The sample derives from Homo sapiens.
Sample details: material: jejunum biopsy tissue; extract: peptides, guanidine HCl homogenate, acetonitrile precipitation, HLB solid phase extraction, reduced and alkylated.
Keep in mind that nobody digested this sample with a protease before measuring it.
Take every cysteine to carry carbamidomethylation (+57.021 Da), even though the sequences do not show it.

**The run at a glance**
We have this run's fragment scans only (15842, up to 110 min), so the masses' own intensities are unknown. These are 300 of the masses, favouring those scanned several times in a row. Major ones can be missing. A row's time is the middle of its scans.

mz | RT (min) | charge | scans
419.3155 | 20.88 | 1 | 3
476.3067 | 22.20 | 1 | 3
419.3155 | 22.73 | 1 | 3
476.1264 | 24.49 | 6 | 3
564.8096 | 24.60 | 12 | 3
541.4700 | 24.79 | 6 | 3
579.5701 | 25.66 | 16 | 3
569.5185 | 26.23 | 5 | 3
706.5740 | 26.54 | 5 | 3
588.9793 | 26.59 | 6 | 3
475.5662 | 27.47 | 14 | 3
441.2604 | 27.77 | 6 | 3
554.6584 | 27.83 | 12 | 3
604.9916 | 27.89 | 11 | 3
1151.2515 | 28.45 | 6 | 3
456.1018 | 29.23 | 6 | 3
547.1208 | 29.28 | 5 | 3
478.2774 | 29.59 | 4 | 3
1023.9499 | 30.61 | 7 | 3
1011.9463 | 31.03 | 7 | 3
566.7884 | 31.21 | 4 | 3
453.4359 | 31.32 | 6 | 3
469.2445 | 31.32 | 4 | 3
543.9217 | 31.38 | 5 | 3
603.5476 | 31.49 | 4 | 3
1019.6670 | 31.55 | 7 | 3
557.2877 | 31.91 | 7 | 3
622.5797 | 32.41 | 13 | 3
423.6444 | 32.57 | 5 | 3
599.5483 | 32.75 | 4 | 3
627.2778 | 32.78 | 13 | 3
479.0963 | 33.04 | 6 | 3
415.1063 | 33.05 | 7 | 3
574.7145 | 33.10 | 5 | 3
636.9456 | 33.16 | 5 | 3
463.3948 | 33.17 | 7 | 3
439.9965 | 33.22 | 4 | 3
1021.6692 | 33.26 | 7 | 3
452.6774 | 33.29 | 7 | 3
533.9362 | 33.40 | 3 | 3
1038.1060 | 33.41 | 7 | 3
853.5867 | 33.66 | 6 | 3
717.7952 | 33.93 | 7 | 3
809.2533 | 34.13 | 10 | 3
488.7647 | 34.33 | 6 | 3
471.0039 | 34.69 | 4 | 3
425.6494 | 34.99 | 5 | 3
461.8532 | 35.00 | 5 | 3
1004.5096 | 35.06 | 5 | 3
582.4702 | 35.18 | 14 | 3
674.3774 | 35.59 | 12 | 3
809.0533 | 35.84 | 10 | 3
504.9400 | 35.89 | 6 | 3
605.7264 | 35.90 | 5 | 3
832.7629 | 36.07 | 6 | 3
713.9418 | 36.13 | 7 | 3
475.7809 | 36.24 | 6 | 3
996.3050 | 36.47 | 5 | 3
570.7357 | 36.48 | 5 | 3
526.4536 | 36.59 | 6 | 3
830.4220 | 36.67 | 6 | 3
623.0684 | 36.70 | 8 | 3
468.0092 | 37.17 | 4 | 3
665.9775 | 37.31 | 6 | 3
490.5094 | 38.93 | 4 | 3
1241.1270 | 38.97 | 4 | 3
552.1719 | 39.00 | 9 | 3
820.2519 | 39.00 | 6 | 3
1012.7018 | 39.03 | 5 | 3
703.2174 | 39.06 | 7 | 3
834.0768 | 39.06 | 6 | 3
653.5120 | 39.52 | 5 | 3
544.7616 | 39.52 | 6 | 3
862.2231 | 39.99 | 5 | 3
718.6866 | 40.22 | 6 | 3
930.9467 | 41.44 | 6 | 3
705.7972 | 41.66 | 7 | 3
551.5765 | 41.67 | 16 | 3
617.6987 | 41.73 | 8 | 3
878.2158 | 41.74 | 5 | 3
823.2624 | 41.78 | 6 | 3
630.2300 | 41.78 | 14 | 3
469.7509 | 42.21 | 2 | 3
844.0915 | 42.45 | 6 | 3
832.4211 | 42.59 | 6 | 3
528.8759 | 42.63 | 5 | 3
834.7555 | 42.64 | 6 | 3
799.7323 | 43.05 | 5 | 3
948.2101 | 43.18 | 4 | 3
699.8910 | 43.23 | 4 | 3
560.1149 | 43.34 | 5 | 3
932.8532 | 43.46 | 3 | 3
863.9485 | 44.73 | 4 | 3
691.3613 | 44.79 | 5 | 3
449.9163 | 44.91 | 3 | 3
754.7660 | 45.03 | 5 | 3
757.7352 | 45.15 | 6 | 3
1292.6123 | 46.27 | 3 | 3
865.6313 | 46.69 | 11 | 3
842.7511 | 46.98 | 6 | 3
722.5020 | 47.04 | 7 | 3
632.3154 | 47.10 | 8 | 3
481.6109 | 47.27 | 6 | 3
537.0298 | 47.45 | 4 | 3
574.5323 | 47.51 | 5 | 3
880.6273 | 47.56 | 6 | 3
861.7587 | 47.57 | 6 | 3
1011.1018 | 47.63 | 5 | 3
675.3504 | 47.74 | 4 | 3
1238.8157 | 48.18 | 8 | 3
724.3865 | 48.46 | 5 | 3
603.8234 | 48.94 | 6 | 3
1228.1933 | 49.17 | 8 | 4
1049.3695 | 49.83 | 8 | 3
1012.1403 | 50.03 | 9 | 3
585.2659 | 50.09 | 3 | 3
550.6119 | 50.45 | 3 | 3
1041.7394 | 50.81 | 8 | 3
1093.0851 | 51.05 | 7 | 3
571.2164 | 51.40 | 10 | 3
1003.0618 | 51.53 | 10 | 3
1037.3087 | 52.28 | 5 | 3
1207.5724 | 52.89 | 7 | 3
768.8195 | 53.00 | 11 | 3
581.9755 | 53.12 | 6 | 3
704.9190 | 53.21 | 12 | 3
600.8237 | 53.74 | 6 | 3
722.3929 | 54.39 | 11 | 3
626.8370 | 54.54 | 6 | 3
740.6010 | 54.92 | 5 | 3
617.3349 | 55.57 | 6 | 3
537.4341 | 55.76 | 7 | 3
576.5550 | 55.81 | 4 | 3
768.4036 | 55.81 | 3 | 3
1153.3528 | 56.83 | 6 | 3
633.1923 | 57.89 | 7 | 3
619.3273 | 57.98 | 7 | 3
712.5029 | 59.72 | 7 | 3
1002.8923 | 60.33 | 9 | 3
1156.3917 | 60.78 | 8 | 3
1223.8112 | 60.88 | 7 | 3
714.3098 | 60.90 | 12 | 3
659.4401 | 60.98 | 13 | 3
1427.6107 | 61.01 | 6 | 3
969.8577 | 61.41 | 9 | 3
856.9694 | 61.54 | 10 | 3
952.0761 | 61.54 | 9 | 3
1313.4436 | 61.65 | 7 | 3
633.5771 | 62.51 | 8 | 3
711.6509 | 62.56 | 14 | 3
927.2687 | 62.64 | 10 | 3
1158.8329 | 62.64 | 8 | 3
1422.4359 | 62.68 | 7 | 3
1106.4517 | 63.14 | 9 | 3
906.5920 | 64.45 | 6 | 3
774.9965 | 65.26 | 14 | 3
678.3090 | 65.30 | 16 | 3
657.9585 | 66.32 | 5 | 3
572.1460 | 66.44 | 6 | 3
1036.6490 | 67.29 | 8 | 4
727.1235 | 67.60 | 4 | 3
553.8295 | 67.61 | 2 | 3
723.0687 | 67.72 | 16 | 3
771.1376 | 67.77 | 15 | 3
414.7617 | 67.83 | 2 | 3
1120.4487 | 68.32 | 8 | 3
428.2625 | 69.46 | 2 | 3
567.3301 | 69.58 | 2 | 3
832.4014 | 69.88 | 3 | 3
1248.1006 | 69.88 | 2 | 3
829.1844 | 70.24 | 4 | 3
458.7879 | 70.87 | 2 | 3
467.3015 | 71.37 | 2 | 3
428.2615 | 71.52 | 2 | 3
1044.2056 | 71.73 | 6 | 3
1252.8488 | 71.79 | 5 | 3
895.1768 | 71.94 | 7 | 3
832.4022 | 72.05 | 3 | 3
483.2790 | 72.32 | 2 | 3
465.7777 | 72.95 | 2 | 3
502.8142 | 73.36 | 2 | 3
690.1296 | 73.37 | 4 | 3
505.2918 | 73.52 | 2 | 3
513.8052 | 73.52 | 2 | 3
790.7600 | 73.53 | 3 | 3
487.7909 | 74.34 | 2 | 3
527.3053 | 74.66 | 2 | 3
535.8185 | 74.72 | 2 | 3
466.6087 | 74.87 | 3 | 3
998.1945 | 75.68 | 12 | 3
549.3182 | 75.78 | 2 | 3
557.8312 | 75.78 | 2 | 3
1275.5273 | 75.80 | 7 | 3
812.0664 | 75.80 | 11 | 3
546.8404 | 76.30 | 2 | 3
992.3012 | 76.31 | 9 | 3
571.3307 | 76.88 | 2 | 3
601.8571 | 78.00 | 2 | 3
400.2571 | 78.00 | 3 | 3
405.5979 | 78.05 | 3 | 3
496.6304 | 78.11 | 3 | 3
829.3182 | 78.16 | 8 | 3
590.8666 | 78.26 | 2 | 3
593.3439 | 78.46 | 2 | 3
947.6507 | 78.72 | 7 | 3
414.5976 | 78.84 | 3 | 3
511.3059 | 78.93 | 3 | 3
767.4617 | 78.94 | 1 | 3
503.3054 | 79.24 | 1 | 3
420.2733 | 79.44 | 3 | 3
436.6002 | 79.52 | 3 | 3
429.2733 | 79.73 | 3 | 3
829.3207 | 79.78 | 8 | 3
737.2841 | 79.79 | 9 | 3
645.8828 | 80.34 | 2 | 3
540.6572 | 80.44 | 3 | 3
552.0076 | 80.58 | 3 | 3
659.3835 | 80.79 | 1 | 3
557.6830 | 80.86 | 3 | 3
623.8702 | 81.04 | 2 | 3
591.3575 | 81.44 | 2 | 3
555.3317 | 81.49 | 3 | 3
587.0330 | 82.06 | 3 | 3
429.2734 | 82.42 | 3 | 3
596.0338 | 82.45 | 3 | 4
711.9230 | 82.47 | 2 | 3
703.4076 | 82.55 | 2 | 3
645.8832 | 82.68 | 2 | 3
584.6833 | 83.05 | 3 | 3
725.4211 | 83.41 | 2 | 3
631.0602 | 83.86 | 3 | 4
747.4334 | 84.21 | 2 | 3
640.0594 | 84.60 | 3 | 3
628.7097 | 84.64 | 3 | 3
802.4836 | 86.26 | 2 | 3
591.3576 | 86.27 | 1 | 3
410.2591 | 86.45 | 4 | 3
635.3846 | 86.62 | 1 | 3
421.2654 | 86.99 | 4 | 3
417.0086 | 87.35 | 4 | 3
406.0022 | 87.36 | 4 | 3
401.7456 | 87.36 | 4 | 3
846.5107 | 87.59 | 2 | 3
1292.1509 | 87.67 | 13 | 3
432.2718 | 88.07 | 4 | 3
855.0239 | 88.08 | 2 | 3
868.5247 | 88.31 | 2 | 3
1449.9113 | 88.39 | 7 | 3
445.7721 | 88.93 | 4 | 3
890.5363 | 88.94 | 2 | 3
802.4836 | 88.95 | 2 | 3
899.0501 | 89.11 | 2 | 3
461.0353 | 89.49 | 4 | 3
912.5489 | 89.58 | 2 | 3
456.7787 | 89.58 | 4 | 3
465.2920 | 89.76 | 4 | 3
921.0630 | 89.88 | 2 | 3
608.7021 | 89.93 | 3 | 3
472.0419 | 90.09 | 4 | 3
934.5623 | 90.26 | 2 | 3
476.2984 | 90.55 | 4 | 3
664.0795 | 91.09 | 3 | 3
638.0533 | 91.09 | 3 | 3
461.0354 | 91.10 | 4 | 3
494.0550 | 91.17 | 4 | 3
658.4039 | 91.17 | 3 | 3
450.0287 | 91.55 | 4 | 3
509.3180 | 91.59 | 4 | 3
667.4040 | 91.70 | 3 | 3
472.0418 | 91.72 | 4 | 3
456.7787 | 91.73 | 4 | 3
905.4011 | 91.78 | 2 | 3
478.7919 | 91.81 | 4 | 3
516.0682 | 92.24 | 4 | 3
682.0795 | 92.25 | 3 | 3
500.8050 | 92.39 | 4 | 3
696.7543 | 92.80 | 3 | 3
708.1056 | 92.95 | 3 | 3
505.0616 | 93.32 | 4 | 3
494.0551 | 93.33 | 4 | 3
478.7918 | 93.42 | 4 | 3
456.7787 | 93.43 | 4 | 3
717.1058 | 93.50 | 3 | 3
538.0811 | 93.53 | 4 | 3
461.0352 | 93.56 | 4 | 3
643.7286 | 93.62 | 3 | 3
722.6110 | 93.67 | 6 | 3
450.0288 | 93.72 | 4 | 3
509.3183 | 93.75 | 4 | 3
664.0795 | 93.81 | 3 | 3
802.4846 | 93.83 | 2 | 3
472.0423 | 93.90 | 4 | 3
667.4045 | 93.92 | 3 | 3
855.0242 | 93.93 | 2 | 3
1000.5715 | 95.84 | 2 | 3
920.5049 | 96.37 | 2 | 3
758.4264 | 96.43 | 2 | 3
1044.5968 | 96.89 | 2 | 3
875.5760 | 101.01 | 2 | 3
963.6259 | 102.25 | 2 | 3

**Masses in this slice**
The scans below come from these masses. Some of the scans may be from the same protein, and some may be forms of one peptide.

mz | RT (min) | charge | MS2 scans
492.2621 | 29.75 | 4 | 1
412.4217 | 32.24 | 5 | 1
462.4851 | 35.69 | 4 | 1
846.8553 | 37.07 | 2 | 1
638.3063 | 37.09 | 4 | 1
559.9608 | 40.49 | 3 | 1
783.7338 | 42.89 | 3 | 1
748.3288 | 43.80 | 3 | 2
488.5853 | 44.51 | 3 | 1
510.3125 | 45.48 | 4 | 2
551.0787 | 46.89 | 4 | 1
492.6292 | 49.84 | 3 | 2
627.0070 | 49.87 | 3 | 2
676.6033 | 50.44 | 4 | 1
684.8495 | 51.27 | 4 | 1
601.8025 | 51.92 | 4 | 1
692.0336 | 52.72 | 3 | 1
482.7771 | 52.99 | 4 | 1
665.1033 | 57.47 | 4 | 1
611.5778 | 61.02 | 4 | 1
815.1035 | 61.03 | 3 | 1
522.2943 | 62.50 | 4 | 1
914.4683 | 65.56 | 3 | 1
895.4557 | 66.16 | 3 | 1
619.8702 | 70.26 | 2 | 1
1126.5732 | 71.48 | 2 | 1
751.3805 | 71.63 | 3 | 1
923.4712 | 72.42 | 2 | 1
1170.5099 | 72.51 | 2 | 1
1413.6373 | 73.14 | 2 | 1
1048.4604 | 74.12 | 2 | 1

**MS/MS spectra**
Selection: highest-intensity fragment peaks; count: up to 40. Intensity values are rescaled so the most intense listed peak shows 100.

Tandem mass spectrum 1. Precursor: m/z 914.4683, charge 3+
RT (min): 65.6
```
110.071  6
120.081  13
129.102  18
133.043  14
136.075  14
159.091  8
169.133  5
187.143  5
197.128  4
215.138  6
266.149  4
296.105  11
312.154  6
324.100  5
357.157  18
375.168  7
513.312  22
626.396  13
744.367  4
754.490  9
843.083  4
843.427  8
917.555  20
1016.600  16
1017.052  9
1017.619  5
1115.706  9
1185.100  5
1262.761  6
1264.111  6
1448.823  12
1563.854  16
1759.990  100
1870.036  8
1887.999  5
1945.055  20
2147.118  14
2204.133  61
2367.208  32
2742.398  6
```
Sequences that fit:
1. LTCYGDSGQPVDWFVVYKLPALRG - 0.90
Protein: Deoxyribonuclease-2-alpha (DNASE2, O00115)
Fragment annotation:
120.08	Imm-F
133.04	Imm-C(cam)
136.08	Imm-Y
159.09	Imm-W
187.14	a2
197.13	b2-H2O
215.14	b2
296.11	int. CY-CO
312.15	int. PVD
324.10	int. CY
357.16	b3-H2O
375.17	b3
513.31	y5
626.40	y6
744.37	int. PVDWFV
754.49	y7
843.08	y22+++
917.56	y8
1115.71	y10
1262.76	y11
1264.11	y22++
1448.82	y12
1563.85	y13
1759.99	y15
1870.04	y16-H2O
1945.06	y17
2147.12	y19
2204.13	y20
2367.21	y21

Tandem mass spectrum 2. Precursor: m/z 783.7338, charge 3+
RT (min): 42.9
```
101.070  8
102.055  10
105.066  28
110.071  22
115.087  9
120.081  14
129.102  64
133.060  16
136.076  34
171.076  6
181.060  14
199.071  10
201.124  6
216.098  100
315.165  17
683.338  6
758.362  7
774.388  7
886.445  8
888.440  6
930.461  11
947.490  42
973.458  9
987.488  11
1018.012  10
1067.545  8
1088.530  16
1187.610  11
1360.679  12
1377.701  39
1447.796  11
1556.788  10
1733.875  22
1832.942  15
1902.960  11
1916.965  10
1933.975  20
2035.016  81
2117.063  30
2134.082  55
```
Sequences that fit:
1. SQVTTVCQALAKDPKLQQGYN - 0.90
Protein: Palmitoyl-protein thioesterase 1 (PPT1, P50897)
Fragment annotation:
101.07	Imm-Q
133.06	y1
136.08	Imm-Y
199.07	b2-NH3
201.12	int. VT
216.10	b2
315.17	b3
930.46	y8-NH3
947.49	y8
1018.01	y18++
1067.55	y19++
1088.53	b10
1556.79	y14-NH3
1733.88	y15
1832.94	y16
1916.97	y17-NH3
1933.98	y17
2035.02	y18
2117.06	y19-NH3
2134.08	y19

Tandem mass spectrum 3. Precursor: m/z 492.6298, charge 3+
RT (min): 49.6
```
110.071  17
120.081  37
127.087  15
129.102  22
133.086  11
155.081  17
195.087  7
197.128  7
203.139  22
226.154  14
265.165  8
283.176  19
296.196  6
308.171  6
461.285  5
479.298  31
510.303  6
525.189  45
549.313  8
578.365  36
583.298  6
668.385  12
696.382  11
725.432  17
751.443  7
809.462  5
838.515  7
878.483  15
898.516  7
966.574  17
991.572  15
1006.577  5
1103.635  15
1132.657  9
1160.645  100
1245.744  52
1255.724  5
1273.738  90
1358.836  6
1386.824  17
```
Sequences that fit:
1. GPKPVVFLQHGLLA - 0.99
Protein: Lysosomal acid lipase/cholesteryl ester hydrolase (LIPA, P38571)
Fragment annotation:
110.07	Imm-H
120.08	Imm-F
127.09	a2
133.09	b3-H2O++
155.08	b2
195.09	int. HG
197.13	int. PV
203.14	y2
226.15	int. PK
265.17	b3-H2O
283.18	b3
296.20	int. PVV
308.17	int. HGL
461.29	b5-H2O
479.30	b5
510.30	y5
578.37	b6
725.43	b7
751.44	y7
838.52	b8
898.52	y8
966.57	b9
1103.64	b10
1245.74	a12
1255.72	b12-H2O
1273.74	b12
1358.84	a13
1386.82	b13

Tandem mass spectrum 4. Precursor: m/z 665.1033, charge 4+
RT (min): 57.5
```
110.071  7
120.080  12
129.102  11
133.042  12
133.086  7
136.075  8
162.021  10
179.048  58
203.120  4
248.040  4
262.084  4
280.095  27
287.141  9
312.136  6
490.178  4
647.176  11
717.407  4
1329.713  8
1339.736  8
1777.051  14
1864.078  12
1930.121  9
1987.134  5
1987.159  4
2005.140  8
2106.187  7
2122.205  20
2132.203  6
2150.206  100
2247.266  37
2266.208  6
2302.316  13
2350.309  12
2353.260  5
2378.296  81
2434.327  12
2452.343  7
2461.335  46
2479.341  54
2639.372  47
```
Sequences that fit:
1. [Acetyl]-MLSPKDILRKDLKLVHGYPMTC - 0.90
Protein: Sulfotransferase 1B1 (SULT1B1, O43704)
Fragment annotation:
110.07	Imm-H
133.04	Imm-C(cam)
136.08	Imm-Y
179.05	y1
262.08	y2-H2O
280.10	y2
287.14	b2
490.18	y4-H2O
717.41	b18+++
1339.74	b11
1930.12	b16
1987.16	b17
2122.21	a18
2132.20	b18-H2O
2150.21	b18
2247.27	b19
2266.21	y19-H2O
2350.31	a20
2353.26	y20-H2O
2378.30	b20
2461.34	b21-H2O
2479.34	b21

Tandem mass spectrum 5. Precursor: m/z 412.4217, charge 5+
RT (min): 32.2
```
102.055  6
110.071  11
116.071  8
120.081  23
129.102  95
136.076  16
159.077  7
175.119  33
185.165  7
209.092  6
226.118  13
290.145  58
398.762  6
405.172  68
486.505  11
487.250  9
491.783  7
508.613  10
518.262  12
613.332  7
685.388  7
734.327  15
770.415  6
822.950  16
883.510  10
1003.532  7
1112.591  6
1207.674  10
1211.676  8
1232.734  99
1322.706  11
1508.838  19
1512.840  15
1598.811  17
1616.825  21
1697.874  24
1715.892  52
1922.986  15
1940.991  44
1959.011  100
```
Sequences that fit:
1. VDKVLERDQKLSELDDR - 0.99
Protein: Vesicle-associated membrane protein 1 (VAMP1, P23763) (or a close relative)
Fragment annotation:
102.06	Imm-E
175.12	y1
290.15	y2
405.17	y3
734.33	y6
1211.68	b10
1598.81	y13-H2O
1616.83	y13
1697.87	y14-H2O
1715.89	y14
1940.99	y16-H2O
1959.01	y16

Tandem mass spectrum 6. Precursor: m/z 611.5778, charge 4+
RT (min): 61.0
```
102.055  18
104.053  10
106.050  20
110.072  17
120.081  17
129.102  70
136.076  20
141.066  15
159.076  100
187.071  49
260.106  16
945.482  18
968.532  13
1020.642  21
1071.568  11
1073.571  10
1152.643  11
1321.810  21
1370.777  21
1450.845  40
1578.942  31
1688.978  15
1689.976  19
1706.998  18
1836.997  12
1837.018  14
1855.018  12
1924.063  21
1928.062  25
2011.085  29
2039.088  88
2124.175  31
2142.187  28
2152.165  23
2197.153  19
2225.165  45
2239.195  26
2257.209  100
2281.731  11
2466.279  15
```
Sequences that fit:
1. DADSSIEKQVALLKALYGHGQIS - 0.90
Protein: Protachykinin-1 (TAC1, P20366)
Fragment annotation:
102.06	Imm-E
106.05	y1
110.07	Imm-H
136.08	Imm-Y
159.08	a2
187.07	b2
945.48	y9
1073.57	y10
1370.78	y13
1837.02	y17-H2O
1855.02	y17
2124.18	y20-H2O
2142.19	y20
2197.15	a21
2225.17	b21
2239.20	y21-H2O
2257.21	y21

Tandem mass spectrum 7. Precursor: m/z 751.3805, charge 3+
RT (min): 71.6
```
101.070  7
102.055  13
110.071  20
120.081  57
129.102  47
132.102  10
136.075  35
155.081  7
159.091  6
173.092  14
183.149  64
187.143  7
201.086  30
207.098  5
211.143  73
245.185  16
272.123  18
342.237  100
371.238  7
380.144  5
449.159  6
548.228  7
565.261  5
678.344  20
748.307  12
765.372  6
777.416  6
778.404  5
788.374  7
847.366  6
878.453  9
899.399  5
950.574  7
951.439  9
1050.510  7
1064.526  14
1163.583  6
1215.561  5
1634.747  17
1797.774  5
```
Sequences that fit:
1. AEAFDDVVGETVGKTDYIPLL - 0.90
Protein: Microtubule-associated protein 4 (MAP4, P27816)
Fragment annotation:
102.06	Imm-E
120.08	Imm-F
132.10	y1
136.08	Imm-Y
173.09	a2
183.15	int. IP-CO
201.09	b2
211.14	int. IP
245.19	y2
272.12	b3
342.24	y3
380.14	int. TDY
748.31	b7
1634.75	b16

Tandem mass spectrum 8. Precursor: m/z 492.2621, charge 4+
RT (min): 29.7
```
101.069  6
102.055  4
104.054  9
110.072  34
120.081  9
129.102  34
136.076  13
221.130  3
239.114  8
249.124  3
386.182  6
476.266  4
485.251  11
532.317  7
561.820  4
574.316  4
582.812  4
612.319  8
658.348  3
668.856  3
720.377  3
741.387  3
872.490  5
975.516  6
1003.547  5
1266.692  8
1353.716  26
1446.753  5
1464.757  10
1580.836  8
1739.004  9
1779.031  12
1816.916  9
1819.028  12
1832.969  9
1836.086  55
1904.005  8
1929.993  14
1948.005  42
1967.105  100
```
Sequences that fit:
1. HTFVQSGSHLAAREKANL - 0.99
Protein: Catalase (CAT, P04040)
Fragment annotation:
101.07	Imm-Q
102.06	Imm-E
110.07	Imm-H
120.08	Imm-F
239.11	b2
386.18	b3
485.25	b4
561.82	y10++
574.32	y5
612.32	b17+++
668.86	y13-NH3++
741.39	y14++
872.49	y8
1266.69	y12
1353.72	y13
1464.76	y14-NH3
1580.84	y15
1816.92	b17-H2O

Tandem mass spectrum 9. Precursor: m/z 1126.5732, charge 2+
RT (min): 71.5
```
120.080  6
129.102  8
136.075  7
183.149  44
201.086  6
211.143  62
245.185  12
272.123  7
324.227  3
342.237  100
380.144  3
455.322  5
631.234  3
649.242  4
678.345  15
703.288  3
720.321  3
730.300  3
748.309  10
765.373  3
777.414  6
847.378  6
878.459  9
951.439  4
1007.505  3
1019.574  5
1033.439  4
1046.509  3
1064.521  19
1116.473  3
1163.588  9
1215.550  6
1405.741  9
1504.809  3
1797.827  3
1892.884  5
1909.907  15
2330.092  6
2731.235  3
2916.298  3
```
The same neutral mass as scan 7, at another charge and at about the same time. Recurring here: scan 7's b2, b3, b7, y2 and y3.
Sequences that fit:
1. AEAFDDVVGETVGKTDYIPLL - 0.99
Protein: Microtubule-associated protein 4 (MAP4, P27816)
Fragment annotation:
120.08	Imm-F
136.08	Imm-Y
183.15	int. IP-CO
201.09	b2
211.14	int. IP
245.19	y2
272.12	b3
324.23	y3-H2O
342.24	y3
380.14	int. TDY
455.32	y4
631.23	b6-H2O
649.24	b6
720.32	a7
730.30	b7-H2O
748.31	b7
847.38	b8
1019.57	y9
1033.44	b10
1116.47	b11-H2O
1215.55	b12-H2O
1405.74	y13
1504.81	y14
1797.83	b17
1892.88	b18-H2O

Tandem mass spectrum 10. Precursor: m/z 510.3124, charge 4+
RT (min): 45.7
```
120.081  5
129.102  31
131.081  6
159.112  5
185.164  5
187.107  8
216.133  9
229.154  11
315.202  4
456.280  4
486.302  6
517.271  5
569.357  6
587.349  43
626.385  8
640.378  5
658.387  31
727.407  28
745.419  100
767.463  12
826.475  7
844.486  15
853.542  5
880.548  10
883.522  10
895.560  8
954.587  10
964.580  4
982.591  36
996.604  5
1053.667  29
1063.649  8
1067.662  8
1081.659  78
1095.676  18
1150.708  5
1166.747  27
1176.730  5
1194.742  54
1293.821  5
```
Sequences that fit:
1. VSKPTLKEVVIVSATRTPI - 0.99
Protein: Acetyl-CoA acetyltransferase, mitochondrial (ACAT1, P24752)
Fragment annotation:
159.11	a2
187.11	b2
216.13	int. SK
229.15	y2
315.20	b3
456.28	int. KEVV
486.30	y4
569.36	y11-H2O++
587.35	y5
626.39	b6
640.38	y6-H2O
658.39	y6
727.41	y7-H2O
745.42	y7
826.48	y8-H2O
844.49	y8
883.52	b8
964.58	b9-H2O
982.59	b9
1053.67	a10
1063.65	b10-H2O
1081.66	b10
1166.75	a11
1176.73	b11-H2O
1194.74	b11
1293.82	b12

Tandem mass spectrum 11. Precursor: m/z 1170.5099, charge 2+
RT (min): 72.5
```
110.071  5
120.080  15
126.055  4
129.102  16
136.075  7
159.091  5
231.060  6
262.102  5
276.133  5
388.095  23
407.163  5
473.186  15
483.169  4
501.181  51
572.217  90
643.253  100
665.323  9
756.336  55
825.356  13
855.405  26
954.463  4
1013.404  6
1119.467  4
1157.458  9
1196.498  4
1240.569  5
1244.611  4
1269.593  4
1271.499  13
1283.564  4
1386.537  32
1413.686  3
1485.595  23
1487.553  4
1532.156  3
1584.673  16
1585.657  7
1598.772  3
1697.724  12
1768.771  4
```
Sequences that fit:
1. [Acetyl]-DDDIAALVVDNGSGMCKAGFAGD - 0.99
Protein: Actin, cytoplasmic 1 (ACTB, P60709)
Fragment annotation:
120.08	Imm-F
231.06	int. DD
262.10	y3
276.13	int. AGF
388.10	b3
473.19	a4
483.17	b4-H2O
501.18	b4
572.22	b5
643.25	b6
665.32	y7
756.34	b7
825.36	y8
855.41	b8
954.46	b9
1013.40	y10
1157.46	y12
1240.57	b12
1271.50	y13
1386.54	y14
1485.60	y15
1584.67	y16
1697.72	y17
1768.77	y18

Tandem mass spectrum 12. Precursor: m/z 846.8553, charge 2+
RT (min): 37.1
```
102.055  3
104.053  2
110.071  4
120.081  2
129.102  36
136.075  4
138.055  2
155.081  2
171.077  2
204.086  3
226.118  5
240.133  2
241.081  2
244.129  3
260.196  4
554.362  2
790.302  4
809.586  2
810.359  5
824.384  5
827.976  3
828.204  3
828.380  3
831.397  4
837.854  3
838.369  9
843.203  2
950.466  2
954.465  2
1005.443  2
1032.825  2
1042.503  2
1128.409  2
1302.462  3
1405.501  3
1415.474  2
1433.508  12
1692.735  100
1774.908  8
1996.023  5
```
Sequences that fit:
1. [Gln->pyro-Glu]-QEEEEDNRDSSMKL - 0.90
Protein: Chromogranin-A (CHGA, P10645)
Fragment annotation:
102.06	Imm-E
104.05	Imm-M
241.08	b2
260.20	y2
837.85	parent-H2O++
950.47	y8
1128.41	b9
1302.46	b11
1433.51	b12

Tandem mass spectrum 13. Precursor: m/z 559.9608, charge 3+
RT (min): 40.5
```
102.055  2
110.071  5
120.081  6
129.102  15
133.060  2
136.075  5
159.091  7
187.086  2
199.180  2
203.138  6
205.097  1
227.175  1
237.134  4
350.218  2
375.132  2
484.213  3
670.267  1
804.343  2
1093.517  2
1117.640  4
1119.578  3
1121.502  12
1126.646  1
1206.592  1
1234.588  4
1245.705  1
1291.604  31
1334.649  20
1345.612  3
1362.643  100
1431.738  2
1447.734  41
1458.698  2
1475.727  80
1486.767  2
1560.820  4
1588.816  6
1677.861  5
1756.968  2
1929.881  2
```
Sequences that fit:
1. [Gln->pyro-Glu]-QRTDGESRAHLGALLA - 0.99
Protein: Cholecystokinin (CCK, P06307)
Fragment annotation:
102.06	Imm-E
110.07	Imm-H
199.18	int. LL-CO
203.14	y2
227.18	int. LL
484.21	b4
1121.50	b10
1206.59	a11
1234.59	b11
1291.60	b12
1334.65	a13
1345.61	b13-NH3
1362.64	b13
1447.73	a14
1458.70	b14-NH3
1475.73	b14
1560.82	a15
1588.82	b15
1677.86	parent

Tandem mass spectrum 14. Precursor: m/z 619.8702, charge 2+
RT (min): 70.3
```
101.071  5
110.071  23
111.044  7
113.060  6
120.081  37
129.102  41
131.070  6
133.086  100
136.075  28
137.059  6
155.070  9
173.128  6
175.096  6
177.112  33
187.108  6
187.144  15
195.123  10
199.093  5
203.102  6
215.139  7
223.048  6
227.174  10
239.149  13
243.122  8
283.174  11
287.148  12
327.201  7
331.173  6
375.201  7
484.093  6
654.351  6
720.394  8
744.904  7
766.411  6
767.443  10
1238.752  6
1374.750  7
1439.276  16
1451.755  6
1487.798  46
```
Sequences that fit: no peptide assigned

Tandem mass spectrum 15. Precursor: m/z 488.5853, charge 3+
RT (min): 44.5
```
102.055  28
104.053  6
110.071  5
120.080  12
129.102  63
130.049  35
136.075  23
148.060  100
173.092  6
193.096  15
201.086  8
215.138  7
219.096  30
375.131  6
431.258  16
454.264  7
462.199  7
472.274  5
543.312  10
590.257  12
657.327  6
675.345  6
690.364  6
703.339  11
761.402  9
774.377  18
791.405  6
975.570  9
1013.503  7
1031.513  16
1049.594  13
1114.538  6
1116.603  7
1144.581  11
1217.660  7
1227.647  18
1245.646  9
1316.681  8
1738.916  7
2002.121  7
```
Sequences that fit:
1. SKMDQLAKELTAE - 0.98
Protein: Chromogranin-A (CHGA, P10645)
Fragment annotation:
102.06	Imm-E
104.05	Imm-M
130.05	y1-H2O
148.06	y1
173.09	int. TA
201.09	y2-H2O
215.14	int. LT
219.10	y2
375.13	int. MDQ
462.20	b4
472.27	int. KELT
590.26	b5
675.35	a6
690.36	y6
703.34	b6
761.40	y7
774.38	b7
1013.50	b9-H2O
1031.51	b9
1245.65	b11
1316.68	b12

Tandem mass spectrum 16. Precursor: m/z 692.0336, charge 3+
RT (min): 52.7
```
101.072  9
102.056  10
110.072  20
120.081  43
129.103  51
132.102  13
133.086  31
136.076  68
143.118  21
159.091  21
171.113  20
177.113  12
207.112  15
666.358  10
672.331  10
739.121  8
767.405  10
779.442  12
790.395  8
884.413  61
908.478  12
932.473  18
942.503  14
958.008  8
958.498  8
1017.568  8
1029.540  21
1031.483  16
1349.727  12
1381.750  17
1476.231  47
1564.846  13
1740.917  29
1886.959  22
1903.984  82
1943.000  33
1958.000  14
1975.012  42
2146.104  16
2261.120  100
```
Sequences that fit:
1. VAYWRQAGLSYIRYSQI - 0.99
Protein: ATP synthase subunit epsilon-like protein, mitochondrial (ATP5F1EP2, Q5VTU8) (or a close relative)
Fragment annotation:
101.07	Imm-Q
132.10	y1
136.08	Imm-Y
143.12	a2
159.09	Imm-W
171.11	b2
666.36	y5
779.44	y6
932.47	b8
942.50	y7
1029.54	y8
1564.85	b13
1740.92	y14
1886.96	y15-NH3
1903.98	y15
1943.00	b16
1958.00	y16-NH3
1975.01	y16

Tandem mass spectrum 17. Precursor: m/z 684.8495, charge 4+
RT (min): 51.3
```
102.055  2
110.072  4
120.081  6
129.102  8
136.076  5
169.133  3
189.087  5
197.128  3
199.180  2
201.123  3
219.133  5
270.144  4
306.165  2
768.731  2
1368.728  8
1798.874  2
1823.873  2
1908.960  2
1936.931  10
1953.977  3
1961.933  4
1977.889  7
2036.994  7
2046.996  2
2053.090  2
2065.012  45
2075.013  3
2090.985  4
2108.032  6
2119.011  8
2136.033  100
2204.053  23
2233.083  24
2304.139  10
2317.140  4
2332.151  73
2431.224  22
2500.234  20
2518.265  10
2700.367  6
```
Sequences that fit:
1. [Acetyl]-MDFSRRSFHRSLSSSLQAPVVSTV - 0.90
Protein: Keratin, type I cytoskeletal 20 (KRT20, P35900) (or a close relative)
Fragment annotation:
110.07	Imm-H
120.08	Imm-F
169.13	int. PV-CO
189.09	int. ST
197.13	int. PV
201.12	y2-H2O
219.13	y2
306.17	y3
1823.87	b15
1936.93	b16
2036.99	a17
2047.00	b17-H2O
2065.01	b17
2108.03	a18
2119.01	b18-NH3
2136.03	b18
2233.08	b19
2332.15	b20
2431.22	b21
2500.23	b22-H2O
2518.27	b22

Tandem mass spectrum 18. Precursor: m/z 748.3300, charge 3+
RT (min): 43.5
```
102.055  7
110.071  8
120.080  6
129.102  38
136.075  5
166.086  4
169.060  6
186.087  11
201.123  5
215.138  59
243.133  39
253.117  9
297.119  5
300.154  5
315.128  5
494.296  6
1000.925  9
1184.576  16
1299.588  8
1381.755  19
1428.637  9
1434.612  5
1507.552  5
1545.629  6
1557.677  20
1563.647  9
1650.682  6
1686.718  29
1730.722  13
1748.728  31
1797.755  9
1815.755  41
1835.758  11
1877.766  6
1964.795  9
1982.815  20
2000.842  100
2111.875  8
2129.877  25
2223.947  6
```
Sequences that fit:
1. LEGQEEEEDNRDSSMKLSF - 0.99
Protein: Chromogranin-A (CHGA, P10645)
Fragment annotation:
102.06	Imm-E
120.08	Imm-F
166.09	y1
186.09	int. GQ
201.12	int. LS
215.14	a2
243.13	b2
253.12	y2
297.12	int. EGQ-H2O
300.15	b3
315.13	int. EGQ
494.30	y4
1000.93	y17++
1184.58	y10
1299.59	y11
1428.64	y12
1557.68	y13
1686.72	y14
1797.76	y15-H2O
1815.76	y15
1877.77	b16
1982.82	y17-H2O
2000.84	y17
2111.88	y18-H2O
2129.88	y18

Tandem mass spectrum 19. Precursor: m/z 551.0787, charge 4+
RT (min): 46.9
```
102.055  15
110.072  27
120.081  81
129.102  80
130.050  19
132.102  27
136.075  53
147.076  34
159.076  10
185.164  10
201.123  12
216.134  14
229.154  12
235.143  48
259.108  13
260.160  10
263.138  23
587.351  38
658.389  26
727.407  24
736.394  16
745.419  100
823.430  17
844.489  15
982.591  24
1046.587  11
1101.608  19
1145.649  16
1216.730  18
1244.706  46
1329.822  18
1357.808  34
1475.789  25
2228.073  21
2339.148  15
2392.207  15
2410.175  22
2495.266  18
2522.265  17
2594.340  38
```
Relative to scan 10, this peptide measures about 163.07 Da heavier. Recurring here: that scan's y2, y5, y6, y7 and y8. Moved by the same mass: that scan's b8 to 1046.59 (b9 here), b9 to 1145.65 (b10 here), b11 to 1357.81 (b12 here).
Sequences that fit:
1. YVSKPTLKEVVIVSATRTPI - 0.99
Protein: Acetyl-CoA acetyltransferase, mitochondrial (ACAT1, P24752)
Fragment annotation:
102.06	Imm-E
132.10	y1
136.08	Imm-Y
159.08	int. SA
216.13	int. SK
229.15	y2
235.14	a2
263.14	b2
587.35	y5
658.39	y6
727.41	y7-H2O
745.42	y7
844.49	y8
1046.59	b9
1145.65	b10
1357.81	b12

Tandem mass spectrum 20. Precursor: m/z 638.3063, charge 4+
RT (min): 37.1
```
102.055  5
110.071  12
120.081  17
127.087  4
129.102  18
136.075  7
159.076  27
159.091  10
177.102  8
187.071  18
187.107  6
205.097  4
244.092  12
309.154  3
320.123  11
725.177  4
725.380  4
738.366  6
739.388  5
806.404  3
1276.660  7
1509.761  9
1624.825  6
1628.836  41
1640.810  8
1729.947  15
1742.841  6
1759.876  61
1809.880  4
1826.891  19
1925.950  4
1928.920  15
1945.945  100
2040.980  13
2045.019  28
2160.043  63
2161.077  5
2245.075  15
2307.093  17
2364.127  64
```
Sequences that fit:
1. DAGFDVWMGNSRGNTWSRKHKT - 0.90
Protein: Lysosomal acid lipase/cholesteryl ester hydrolase (LIPA, P38571)
Fragment annotation:
102.06	y1-H2O
110.07	Imm-H
120.08	Imm-F
159.08	a2
159.09	Imm-W
177.10	int. GF-CO
187.07	b2
205.10	int. GF
244.09	b3
320.12	int. GFD
806.40	y14-NH3++
1628.84	y14
1742.84	y15-NH3
1759.88	y15
1928.92	y16-NH3
1945.95	y16
2045.02	y17
2160.04	y18
2307.09	y19
2364.13	y20

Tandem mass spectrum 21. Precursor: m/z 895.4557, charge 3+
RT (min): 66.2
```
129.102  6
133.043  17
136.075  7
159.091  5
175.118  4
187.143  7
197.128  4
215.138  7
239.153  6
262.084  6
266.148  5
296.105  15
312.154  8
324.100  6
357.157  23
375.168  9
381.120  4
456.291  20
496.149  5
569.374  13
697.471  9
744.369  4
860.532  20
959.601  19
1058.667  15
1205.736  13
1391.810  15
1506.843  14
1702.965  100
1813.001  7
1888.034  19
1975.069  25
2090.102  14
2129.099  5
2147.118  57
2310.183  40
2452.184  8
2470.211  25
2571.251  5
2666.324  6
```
Relative to scan 1, the neutral mass is about 57.04 Da lighter. Shared peaks include that scan's b2 and b3. Shifted by that mass: scan 1's y8 to 860.53 (y7 here), y10 to 1058.67 (y9 here), y11 to 1205.74 (y10 here), y12 to 1391.81 (y11 here), y13 to 1506.84 (y12 here).
Sequences that fit:
1. LTCYGDSGQPVDWFVVYKLPALR - 0.99
Protein: Deoxyribonuclease-2-alpha (DNASE2, O00115)
Fragment annotation:
133.04	Imm-C(cam)
136.08	Imm-Y
159.09	Imm-W
175.12	y1
187.14	a2
197.13	b2-H2O
215.14	b2
262.08	int. TC
296.11	int. CY-CO
312.15	int. PVD
324.10	int. CY
357.16	b3-H2O
375.17	b3
381.12	int. CYG
456.29	y4
496.15	int. CYGD
569.37	y5
697.47	y6
744.37	int. PVDWFV
860.53	y7
959.60	y8
1058.67	y9
1205.74	y10
1391.81	y11
1506.84	y12
1702.97	y14
1813.00	y15-H2O
1888.03	y16
1975.07	y17
2090.10	y18
2129.10	y19-H2O
2147.12	y19
2310.18	y20
2452.18	y21-H2O
2470.21	y21
2571.25	y22

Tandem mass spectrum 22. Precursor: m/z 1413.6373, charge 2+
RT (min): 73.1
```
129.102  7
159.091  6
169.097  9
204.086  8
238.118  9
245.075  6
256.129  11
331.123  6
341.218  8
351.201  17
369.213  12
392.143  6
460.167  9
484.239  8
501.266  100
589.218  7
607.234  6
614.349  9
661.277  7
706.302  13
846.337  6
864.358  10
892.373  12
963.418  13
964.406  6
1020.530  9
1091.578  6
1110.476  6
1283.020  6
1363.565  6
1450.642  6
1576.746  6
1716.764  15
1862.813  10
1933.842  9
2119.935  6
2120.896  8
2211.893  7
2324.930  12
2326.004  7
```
Sequences that fit:
1. VSQDEFWAFSYDEMAKYDLPASIN - 0.90
Protein: Lysosomal acid lipase/cholesteryl ester hydrolase (LIPA, P38571)
Fragment annotation:
159.09	Imm-W
169.10	b2-H2O
238.12	int. PAS-H2O
245.08	int. DE
256.13	int. PAS
331.12	int. SQD
369.21	int. LPAS
392.14	int. DEF
460.17	int. SQDE
484.24	y5-NH3
501.27	y5
614.35	y6
706.30	b6
892.37	b7
963.42	b8
1020.53	y9
1091.58	y10
1110.48	b9
1716.76	y15
2326.00	b19

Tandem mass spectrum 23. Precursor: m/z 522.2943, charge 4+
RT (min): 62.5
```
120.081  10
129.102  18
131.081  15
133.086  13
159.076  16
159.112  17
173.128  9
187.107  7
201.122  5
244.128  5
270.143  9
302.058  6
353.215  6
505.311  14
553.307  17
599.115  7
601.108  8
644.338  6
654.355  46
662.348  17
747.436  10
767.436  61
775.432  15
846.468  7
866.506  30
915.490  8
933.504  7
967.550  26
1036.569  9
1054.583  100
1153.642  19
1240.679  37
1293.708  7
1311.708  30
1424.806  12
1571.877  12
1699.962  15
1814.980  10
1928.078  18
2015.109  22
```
Sequences that fit:
1. ASLDKFLASVSTVLTSKYR - 0.99
Protein: Hemoglobin subunit alpha (HBA1, P69905) (or a close relative)
Fragment annotation:
120.08	Imm-F
131.08	a2
159.08	b2
159.11	int. SV-CO
173.13	int. SL-CO
187.11	int. SV
201.12	int. SL
244.13	int. DK
553.31	y4
644.34	b6-H2O
654.36	y5
662.35	b6
747.44	a7
767.44	y6
775.43	b7
846.47	b8
866.51	y7
915.49	b9-H2O
933.50	b9
967.55	y8
1036.57	y9-H2O
1054.58	y9
1153.64	y10
1240.68	y11
1293.71	y12-H2O
1424.81	y13
1571.88	y14
1699.96	y15
1814.98	y16
1928.08	y17
2015.11	y18

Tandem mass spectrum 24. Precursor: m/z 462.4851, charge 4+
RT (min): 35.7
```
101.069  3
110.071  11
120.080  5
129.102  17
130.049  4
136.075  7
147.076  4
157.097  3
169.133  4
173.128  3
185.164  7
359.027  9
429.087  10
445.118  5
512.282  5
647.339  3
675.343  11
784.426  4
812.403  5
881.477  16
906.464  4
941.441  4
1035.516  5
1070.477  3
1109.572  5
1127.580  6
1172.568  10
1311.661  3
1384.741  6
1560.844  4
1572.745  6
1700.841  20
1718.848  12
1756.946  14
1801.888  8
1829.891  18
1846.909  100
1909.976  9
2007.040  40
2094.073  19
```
Sequences that fit:
1. [Acetyl]-ARELYHEEFARAGKQ - 0.99
Protein: Scinderin (SCIN, Q9Y6U3)
Fragment annotation:
101.07	Imm-Q
110.07	Imm-H
120.08	Imm-F
130.05	y1-NH3
136.08	Imm-Y
147.08	y1
512.28	b4
675.34	b5
812.40	b6
906.46	y8
941.44	b7
1035.52	y9
1070.48	b8
1172.57	y10
1572.75	b13
1700.84	b14
1846.91	parent

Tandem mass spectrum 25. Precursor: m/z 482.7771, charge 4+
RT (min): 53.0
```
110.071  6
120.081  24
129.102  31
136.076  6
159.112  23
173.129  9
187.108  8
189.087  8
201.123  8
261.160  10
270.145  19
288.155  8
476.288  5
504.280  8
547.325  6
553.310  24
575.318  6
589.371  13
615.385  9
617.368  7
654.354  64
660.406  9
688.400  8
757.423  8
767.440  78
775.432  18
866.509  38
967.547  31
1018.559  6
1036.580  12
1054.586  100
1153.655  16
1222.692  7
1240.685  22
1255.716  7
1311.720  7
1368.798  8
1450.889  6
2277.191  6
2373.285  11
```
Compared with scan 23, this peptide measures about 158.07 Da lighter. Shared peaks include that scan's y4, y5, y6, y7, y8, y9, y10 and y11. Shifted by that mass: scan 23's b6 to 504.28 (b4 here), b7 to 617.37 (b5 here), b8 to 688.40 (b6 here), b9 to 775.43 (b7 here).
Sequences that fit:
1. LDKFLASVSTVLTSKYR - 0.99
Protein: Hemoglobin subunit alpha (HBA1, P69905) (or a close relative)
Fragment annotation:
120.08	Imm-F
136.08	Imm-Y
159.11	int. SV-CO
187.11	int. SV
189.09	int. ST
201.12	a2
261.16	int. FL
270.15	int. VST-H2O
288.16	int. VST
476.29	a4
504.28	b4
553.31	y4
589.37	a5
617.37	b5
654.35	y5
660.41	a6
688.40	b6
757.42	b7-H2O
767.44	y6
775.43	b7
866.51	y7
967.55	y8
1036.58	y9-H2O
1054.59	y9
1153.66	y10
1240.69	y11
1311.72	y12

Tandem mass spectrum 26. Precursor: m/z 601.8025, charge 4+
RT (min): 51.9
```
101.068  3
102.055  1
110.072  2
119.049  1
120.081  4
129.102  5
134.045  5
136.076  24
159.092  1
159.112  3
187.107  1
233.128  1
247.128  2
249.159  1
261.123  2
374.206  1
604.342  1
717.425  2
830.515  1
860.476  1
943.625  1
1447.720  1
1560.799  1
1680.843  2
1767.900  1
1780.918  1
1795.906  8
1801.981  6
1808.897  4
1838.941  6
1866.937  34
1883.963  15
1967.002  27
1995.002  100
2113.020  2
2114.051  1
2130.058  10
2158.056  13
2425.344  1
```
Sequences that fit:
1. SVLKRQGYGEGFRWMAQYID - 0.90
Protein: Small COPII coat GTPase SAR1B (SAR1B, Q9Y6B6)
Fragment annotation:
102.06	Imm-E
120.08	Imm-F
134.05	y1
136.08	Imm-Y
159.09	Imm-W
159.11	a2
187.11	b2
247.13	y2
1767.90	a15
1795.91	b15
1838.94	a16
1866.94	b16
1967.00	a17
1995.00	b17
2130.06	a18
2158.06	b18

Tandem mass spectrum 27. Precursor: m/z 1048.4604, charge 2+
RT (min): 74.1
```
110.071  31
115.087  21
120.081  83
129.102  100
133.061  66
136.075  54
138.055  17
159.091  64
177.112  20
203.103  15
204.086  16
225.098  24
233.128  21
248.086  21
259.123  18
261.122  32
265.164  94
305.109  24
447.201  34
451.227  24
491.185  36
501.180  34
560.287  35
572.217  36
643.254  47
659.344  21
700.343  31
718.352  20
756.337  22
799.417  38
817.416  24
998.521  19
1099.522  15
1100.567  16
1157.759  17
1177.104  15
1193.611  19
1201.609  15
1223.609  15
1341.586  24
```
Sequences that fit:
1. GTPYWLVANSWNTDWGDN - 0.90
Protein: Cathepsin B (CTSB, P07858)
Fragment annotation:
133.06	y1
136.08	Imm-Y
159.09	Imm-W
248.09	y2
305.11	y3
447.20	int. PYW
491.19	y4
560.29	int. PYWL
700.34	b6-H2O
718.35	b6
799.42	b7-H2O
817.42	b7

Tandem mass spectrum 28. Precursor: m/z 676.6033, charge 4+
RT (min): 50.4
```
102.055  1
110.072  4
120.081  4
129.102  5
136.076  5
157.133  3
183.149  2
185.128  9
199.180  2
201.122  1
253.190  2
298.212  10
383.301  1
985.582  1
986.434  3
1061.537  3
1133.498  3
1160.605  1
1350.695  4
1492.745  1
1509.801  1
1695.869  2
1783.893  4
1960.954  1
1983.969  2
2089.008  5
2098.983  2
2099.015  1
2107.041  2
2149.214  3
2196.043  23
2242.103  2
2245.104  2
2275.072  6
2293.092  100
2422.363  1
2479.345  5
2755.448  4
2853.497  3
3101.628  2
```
Sequences that fit:
1. LALLPPDAEGPHGQFVSEKRVEQW - 0.90
Protein: Carbonyl reductase [NADPH] 1 (CBR1, P16152)
Fragment annotation:
102.06	Imm-E
110.07	Imm-H
120.08	Imm-F
157.13	a2
185.13	b2
298.21	b3
1061.54	y8
1160.61	y9
1492.75	y12
1783.89	y15
1983.97	y17
2098.98	y18
2196.04	y19
2275.07	y20-H2O
2293.09	y20

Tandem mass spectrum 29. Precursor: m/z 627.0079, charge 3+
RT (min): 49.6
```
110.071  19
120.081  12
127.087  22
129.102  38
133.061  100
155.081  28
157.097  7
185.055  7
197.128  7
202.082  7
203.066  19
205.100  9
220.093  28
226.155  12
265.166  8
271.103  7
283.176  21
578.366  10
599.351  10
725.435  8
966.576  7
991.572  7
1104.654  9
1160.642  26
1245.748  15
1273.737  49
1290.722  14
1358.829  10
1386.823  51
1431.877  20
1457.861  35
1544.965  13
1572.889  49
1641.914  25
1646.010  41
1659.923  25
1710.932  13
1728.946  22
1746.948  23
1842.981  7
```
Compared with scan 3, the neutral mass is about 403.13 Da heavier. The peaks in common include scan 3's b2, b3, b6, b7, b9, b12 and b13.
Sequences that fit:
1. GPKPVVFLQHGLLADSSN - 0.99
Protein: Lysosomal acid lipase/cholesteryl ester hydrolase (LIPA, P38571)
Fragment annotation:
110.07	Imm-H
120.08	Imm-F
127.09	a2
133.06	y1
155.08	b2
197.13	int. PV
202.08	y2-H2O
203.07	y2-NH3
220.09	y2
226.16	int. PK
265.17	b3-H2O
283.18	b3
578.37	b6
725.44	b7
966.58	b9
1245.75	a12
1273.74	b12
1358.83	a13
1386.82	b13
1457.86	b14
1572.89	b15
1641.91	b16-H2O
1659.92	b16
1728.95	b17-H2O
1746.95	b17

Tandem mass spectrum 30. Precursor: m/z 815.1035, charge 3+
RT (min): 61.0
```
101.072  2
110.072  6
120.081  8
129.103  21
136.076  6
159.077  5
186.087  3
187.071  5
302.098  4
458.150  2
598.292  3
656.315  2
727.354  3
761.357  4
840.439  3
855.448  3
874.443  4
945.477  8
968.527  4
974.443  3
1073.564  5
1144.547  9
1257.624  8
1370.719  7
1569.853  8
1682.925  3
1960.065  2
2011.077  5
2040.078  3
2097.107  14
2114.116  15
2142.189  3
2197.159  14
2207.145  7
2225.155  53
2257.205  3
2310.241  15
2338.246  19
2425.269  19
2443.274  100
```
The same neutral mass as scan 6, in a different charge state and at about the same time. Recurring here: scan 6's b2, b21, y9, y10, y20 and y21.
Sequences that fit:
1. DADSSIEKQVALLKALYGHGQIS - 0.90
Protein: Protachykinin-1 (TAC1, P20366)
Fragment annotation:
101.07	Imm-Q
110.07	Imm-H
136.08	Imm-Y
159.08	a2
186.09	int. GQ
187.07	b2
302.10	b3
458.15	b5-H2O
598.29	y6
761.36	y7
874.44	y8
945.48	y9
974.44	b9
1073.56	y10
1144.55	b11
1257.62	b12
1370.72	b13
1569.85	b15
1682.93	b16
2040.08	b19
2097.11	b20
2142.19	y20
2197.16	a21
2207.15	b21-H2O
2225.16	b21
2257.21	y21
2310.24	y22-H2O
2338.25	b22
2443.27	parent

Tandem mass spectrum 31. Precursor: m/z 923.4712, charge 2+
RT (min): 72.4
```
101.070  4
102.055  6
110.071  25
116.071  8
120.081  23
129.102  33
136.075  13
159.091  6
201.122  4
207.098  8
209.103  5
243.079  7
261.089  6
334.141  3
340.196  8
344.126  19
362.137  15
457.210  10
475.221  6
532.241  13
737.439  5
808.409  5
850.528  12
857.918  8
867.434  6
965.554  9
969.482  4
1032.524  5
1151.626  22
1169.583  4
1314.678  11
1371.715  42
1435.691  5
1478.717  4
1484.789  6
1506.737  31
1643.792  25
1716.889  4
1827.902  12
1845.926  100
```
Sequences that fit:
1. [Acetyl]-SMTLGYWDIRGLAHAI - 0.99
Protein: Glutathione S-transferase Mu 4 (GSTM4, Q03013)
Fragment annotation:
102.06	a1
110.07	Imm-H
136.08	Imm-Y
159.09	Imm-W
209.10	int. AH
243.08	b2-H2O
261.09	b2
334.14	a3
340.20	y3
344.13	b3-H2O
362.14	b3
457.21	b4-H2O
475.22	b4
532.24	b5
737.44	y7
850.53	y8
857.92	b15++
965.55	y9
1151.63	y10
1371.72	y12
1435.69	b12
1484.79	y13
1506.74	b13
1643.79	b14
1716.89	y15
1845.93	parent

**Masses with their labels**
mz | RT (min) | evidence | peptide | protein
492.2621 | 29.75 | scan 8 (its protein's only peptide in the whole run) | HTFVQSGSHLAAREKANL | CAT (rests on one peptide)
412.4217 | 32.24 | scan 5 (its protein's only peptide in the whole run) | VDKVLERDQKLSELDDR | VAMP1 (or a close relative) (rests on one peptide)
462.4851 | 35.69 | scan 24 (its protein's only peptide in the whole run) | [Acetyl]-ARELYHEEFARAGKQ | SCIN (rests on one peptide)
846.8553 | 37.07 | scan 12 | [Gln->pyro-Glu]-QEEEEDNRDSSMKL | CHGA
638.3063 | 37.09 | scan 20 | DAGFDVWMGNSRGNTWSRKHKT | LIPA
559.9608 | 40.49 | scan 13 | [Gln->pyro-Glu]-QRTDGESRAHLGALLA | CCK
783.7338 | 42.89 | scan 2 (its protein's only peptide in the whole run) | SQVTTVCQALAKDPKLQQGYN | PPT1 (rests on one peptide)
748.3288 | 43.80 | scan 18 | LEGQEEEEDNRDSSMKLSF | CHGA
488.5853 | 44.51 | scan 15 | SKMDQLAKELTAE | CHGA
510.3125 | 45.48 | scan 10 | VSKPTLKEVVIVSATRTPI | ACAT1
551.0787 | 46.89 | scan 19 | YVSKPTLKEVVIVSATRTPI | ACAT1
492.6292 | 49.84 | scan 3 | GPKPVVFLQHGLLA | LIPA
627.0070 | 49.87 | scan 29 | GPKPVVFLQHGLLADSSN | LIPA
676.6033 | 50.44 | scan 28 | LALLPPDAEGPHGQFVSEKRVEQW | CBR1
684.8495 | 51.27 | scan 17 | [Acetyl]-MDFSRRSFHRSLSSSLQAPVVSTV | KRT20 (or a close relative)
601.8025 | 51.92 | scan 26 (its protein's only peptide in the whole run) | SVLKRQGYGEGFRWMAQYID | SAR1B (rests on one peptide)
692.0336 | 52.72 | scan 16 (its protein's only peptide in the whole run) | VAYWRQAGLSYIRYSQI | ATP5F1EP2 (or a close relative) (rests on one peptide)
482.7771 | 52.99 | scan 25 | LDKFLASVSTVLTSKYR | HBA1 (or a close relative)
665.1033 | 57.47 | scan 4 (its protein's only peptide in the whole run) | [Acetyl]-MLSPKDILRKDLKLVHGYPMTC | SULT1B1 (rests on one peptide)
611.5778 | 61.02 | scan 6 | DADSSIEKQVALLKALYGHGQIS | TAC1
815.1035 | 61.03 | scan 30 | DADSSIEKQVALLKALYGHGQIS | TAC1
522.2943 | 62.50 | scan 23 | ASLDKFLASVSTVLTSKYR | HBA1 (or a close relative)
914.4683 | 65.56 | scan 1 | LTCYGDSGQPVDWFVVYKLPALRG | DNASE2
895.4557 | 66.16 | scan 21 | LTCYGDSGQPVDWFVVYKLPALR | DNASE2
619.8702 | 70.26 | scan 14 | unknown | -
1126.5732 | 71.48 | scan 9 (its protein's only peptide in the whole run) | AEAFDDVVGETVGKTDYIPLL | MAP4 (rests on one peptide)
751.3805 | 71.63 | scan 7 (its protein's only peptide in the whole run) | AEAFDDVVGETVGKTDYIPLL | MAP4 (rests on one peptide)
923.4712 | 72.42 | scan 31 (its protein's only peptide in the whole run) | [Acetyl]-SMTLGYWDIRGLAHAI | GSTM4 (rests on one peptide)
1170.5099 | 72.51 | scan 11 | [Acetyl]-DDDIAALVVDNGSGMCKAGFAGD | ACTB
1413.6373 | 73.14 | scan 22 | VSQDEFWAFSYDEMAKYDLPASIN | LIPA
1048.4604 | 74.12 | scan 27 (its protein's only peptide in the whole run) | GTPYWLVANSWNTDWGDN | CTSB (rests on one peptide)

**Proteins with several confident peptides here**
- Scans 1 and 21: 2 peptides of Deoxyribonuclease-2-alpha (DNASE2, O00115). These scans cover residues 17-40 of its 360 residues.
- Scans 3, 20, 22 and 29: 4 peptides of Lysosomal acid lipase/cholesteryl ester hydrolase (LIPA, P38571). These scans cover residues 77-94, 110-131 and 134-157 of its 399 residues.
- Scans 10 and 19: 2 peptides of Acetyl-CoA acetyltransferase, mitochondrial (ACAT1, P24752). These scans cover residues 33-52 of its 427 residues.
- Scans 12, 15 and 18: 3 peptides of Chromogranin-A (CHGA, P10645). These scans cover residues 343-355 and 358-376 of its 457 residues.
- Scans 23 and 25: 2 peptides of Hemoglobin subunit alpha (HBA1, P69905). These scans cover residues 124-142 of its 142 residues.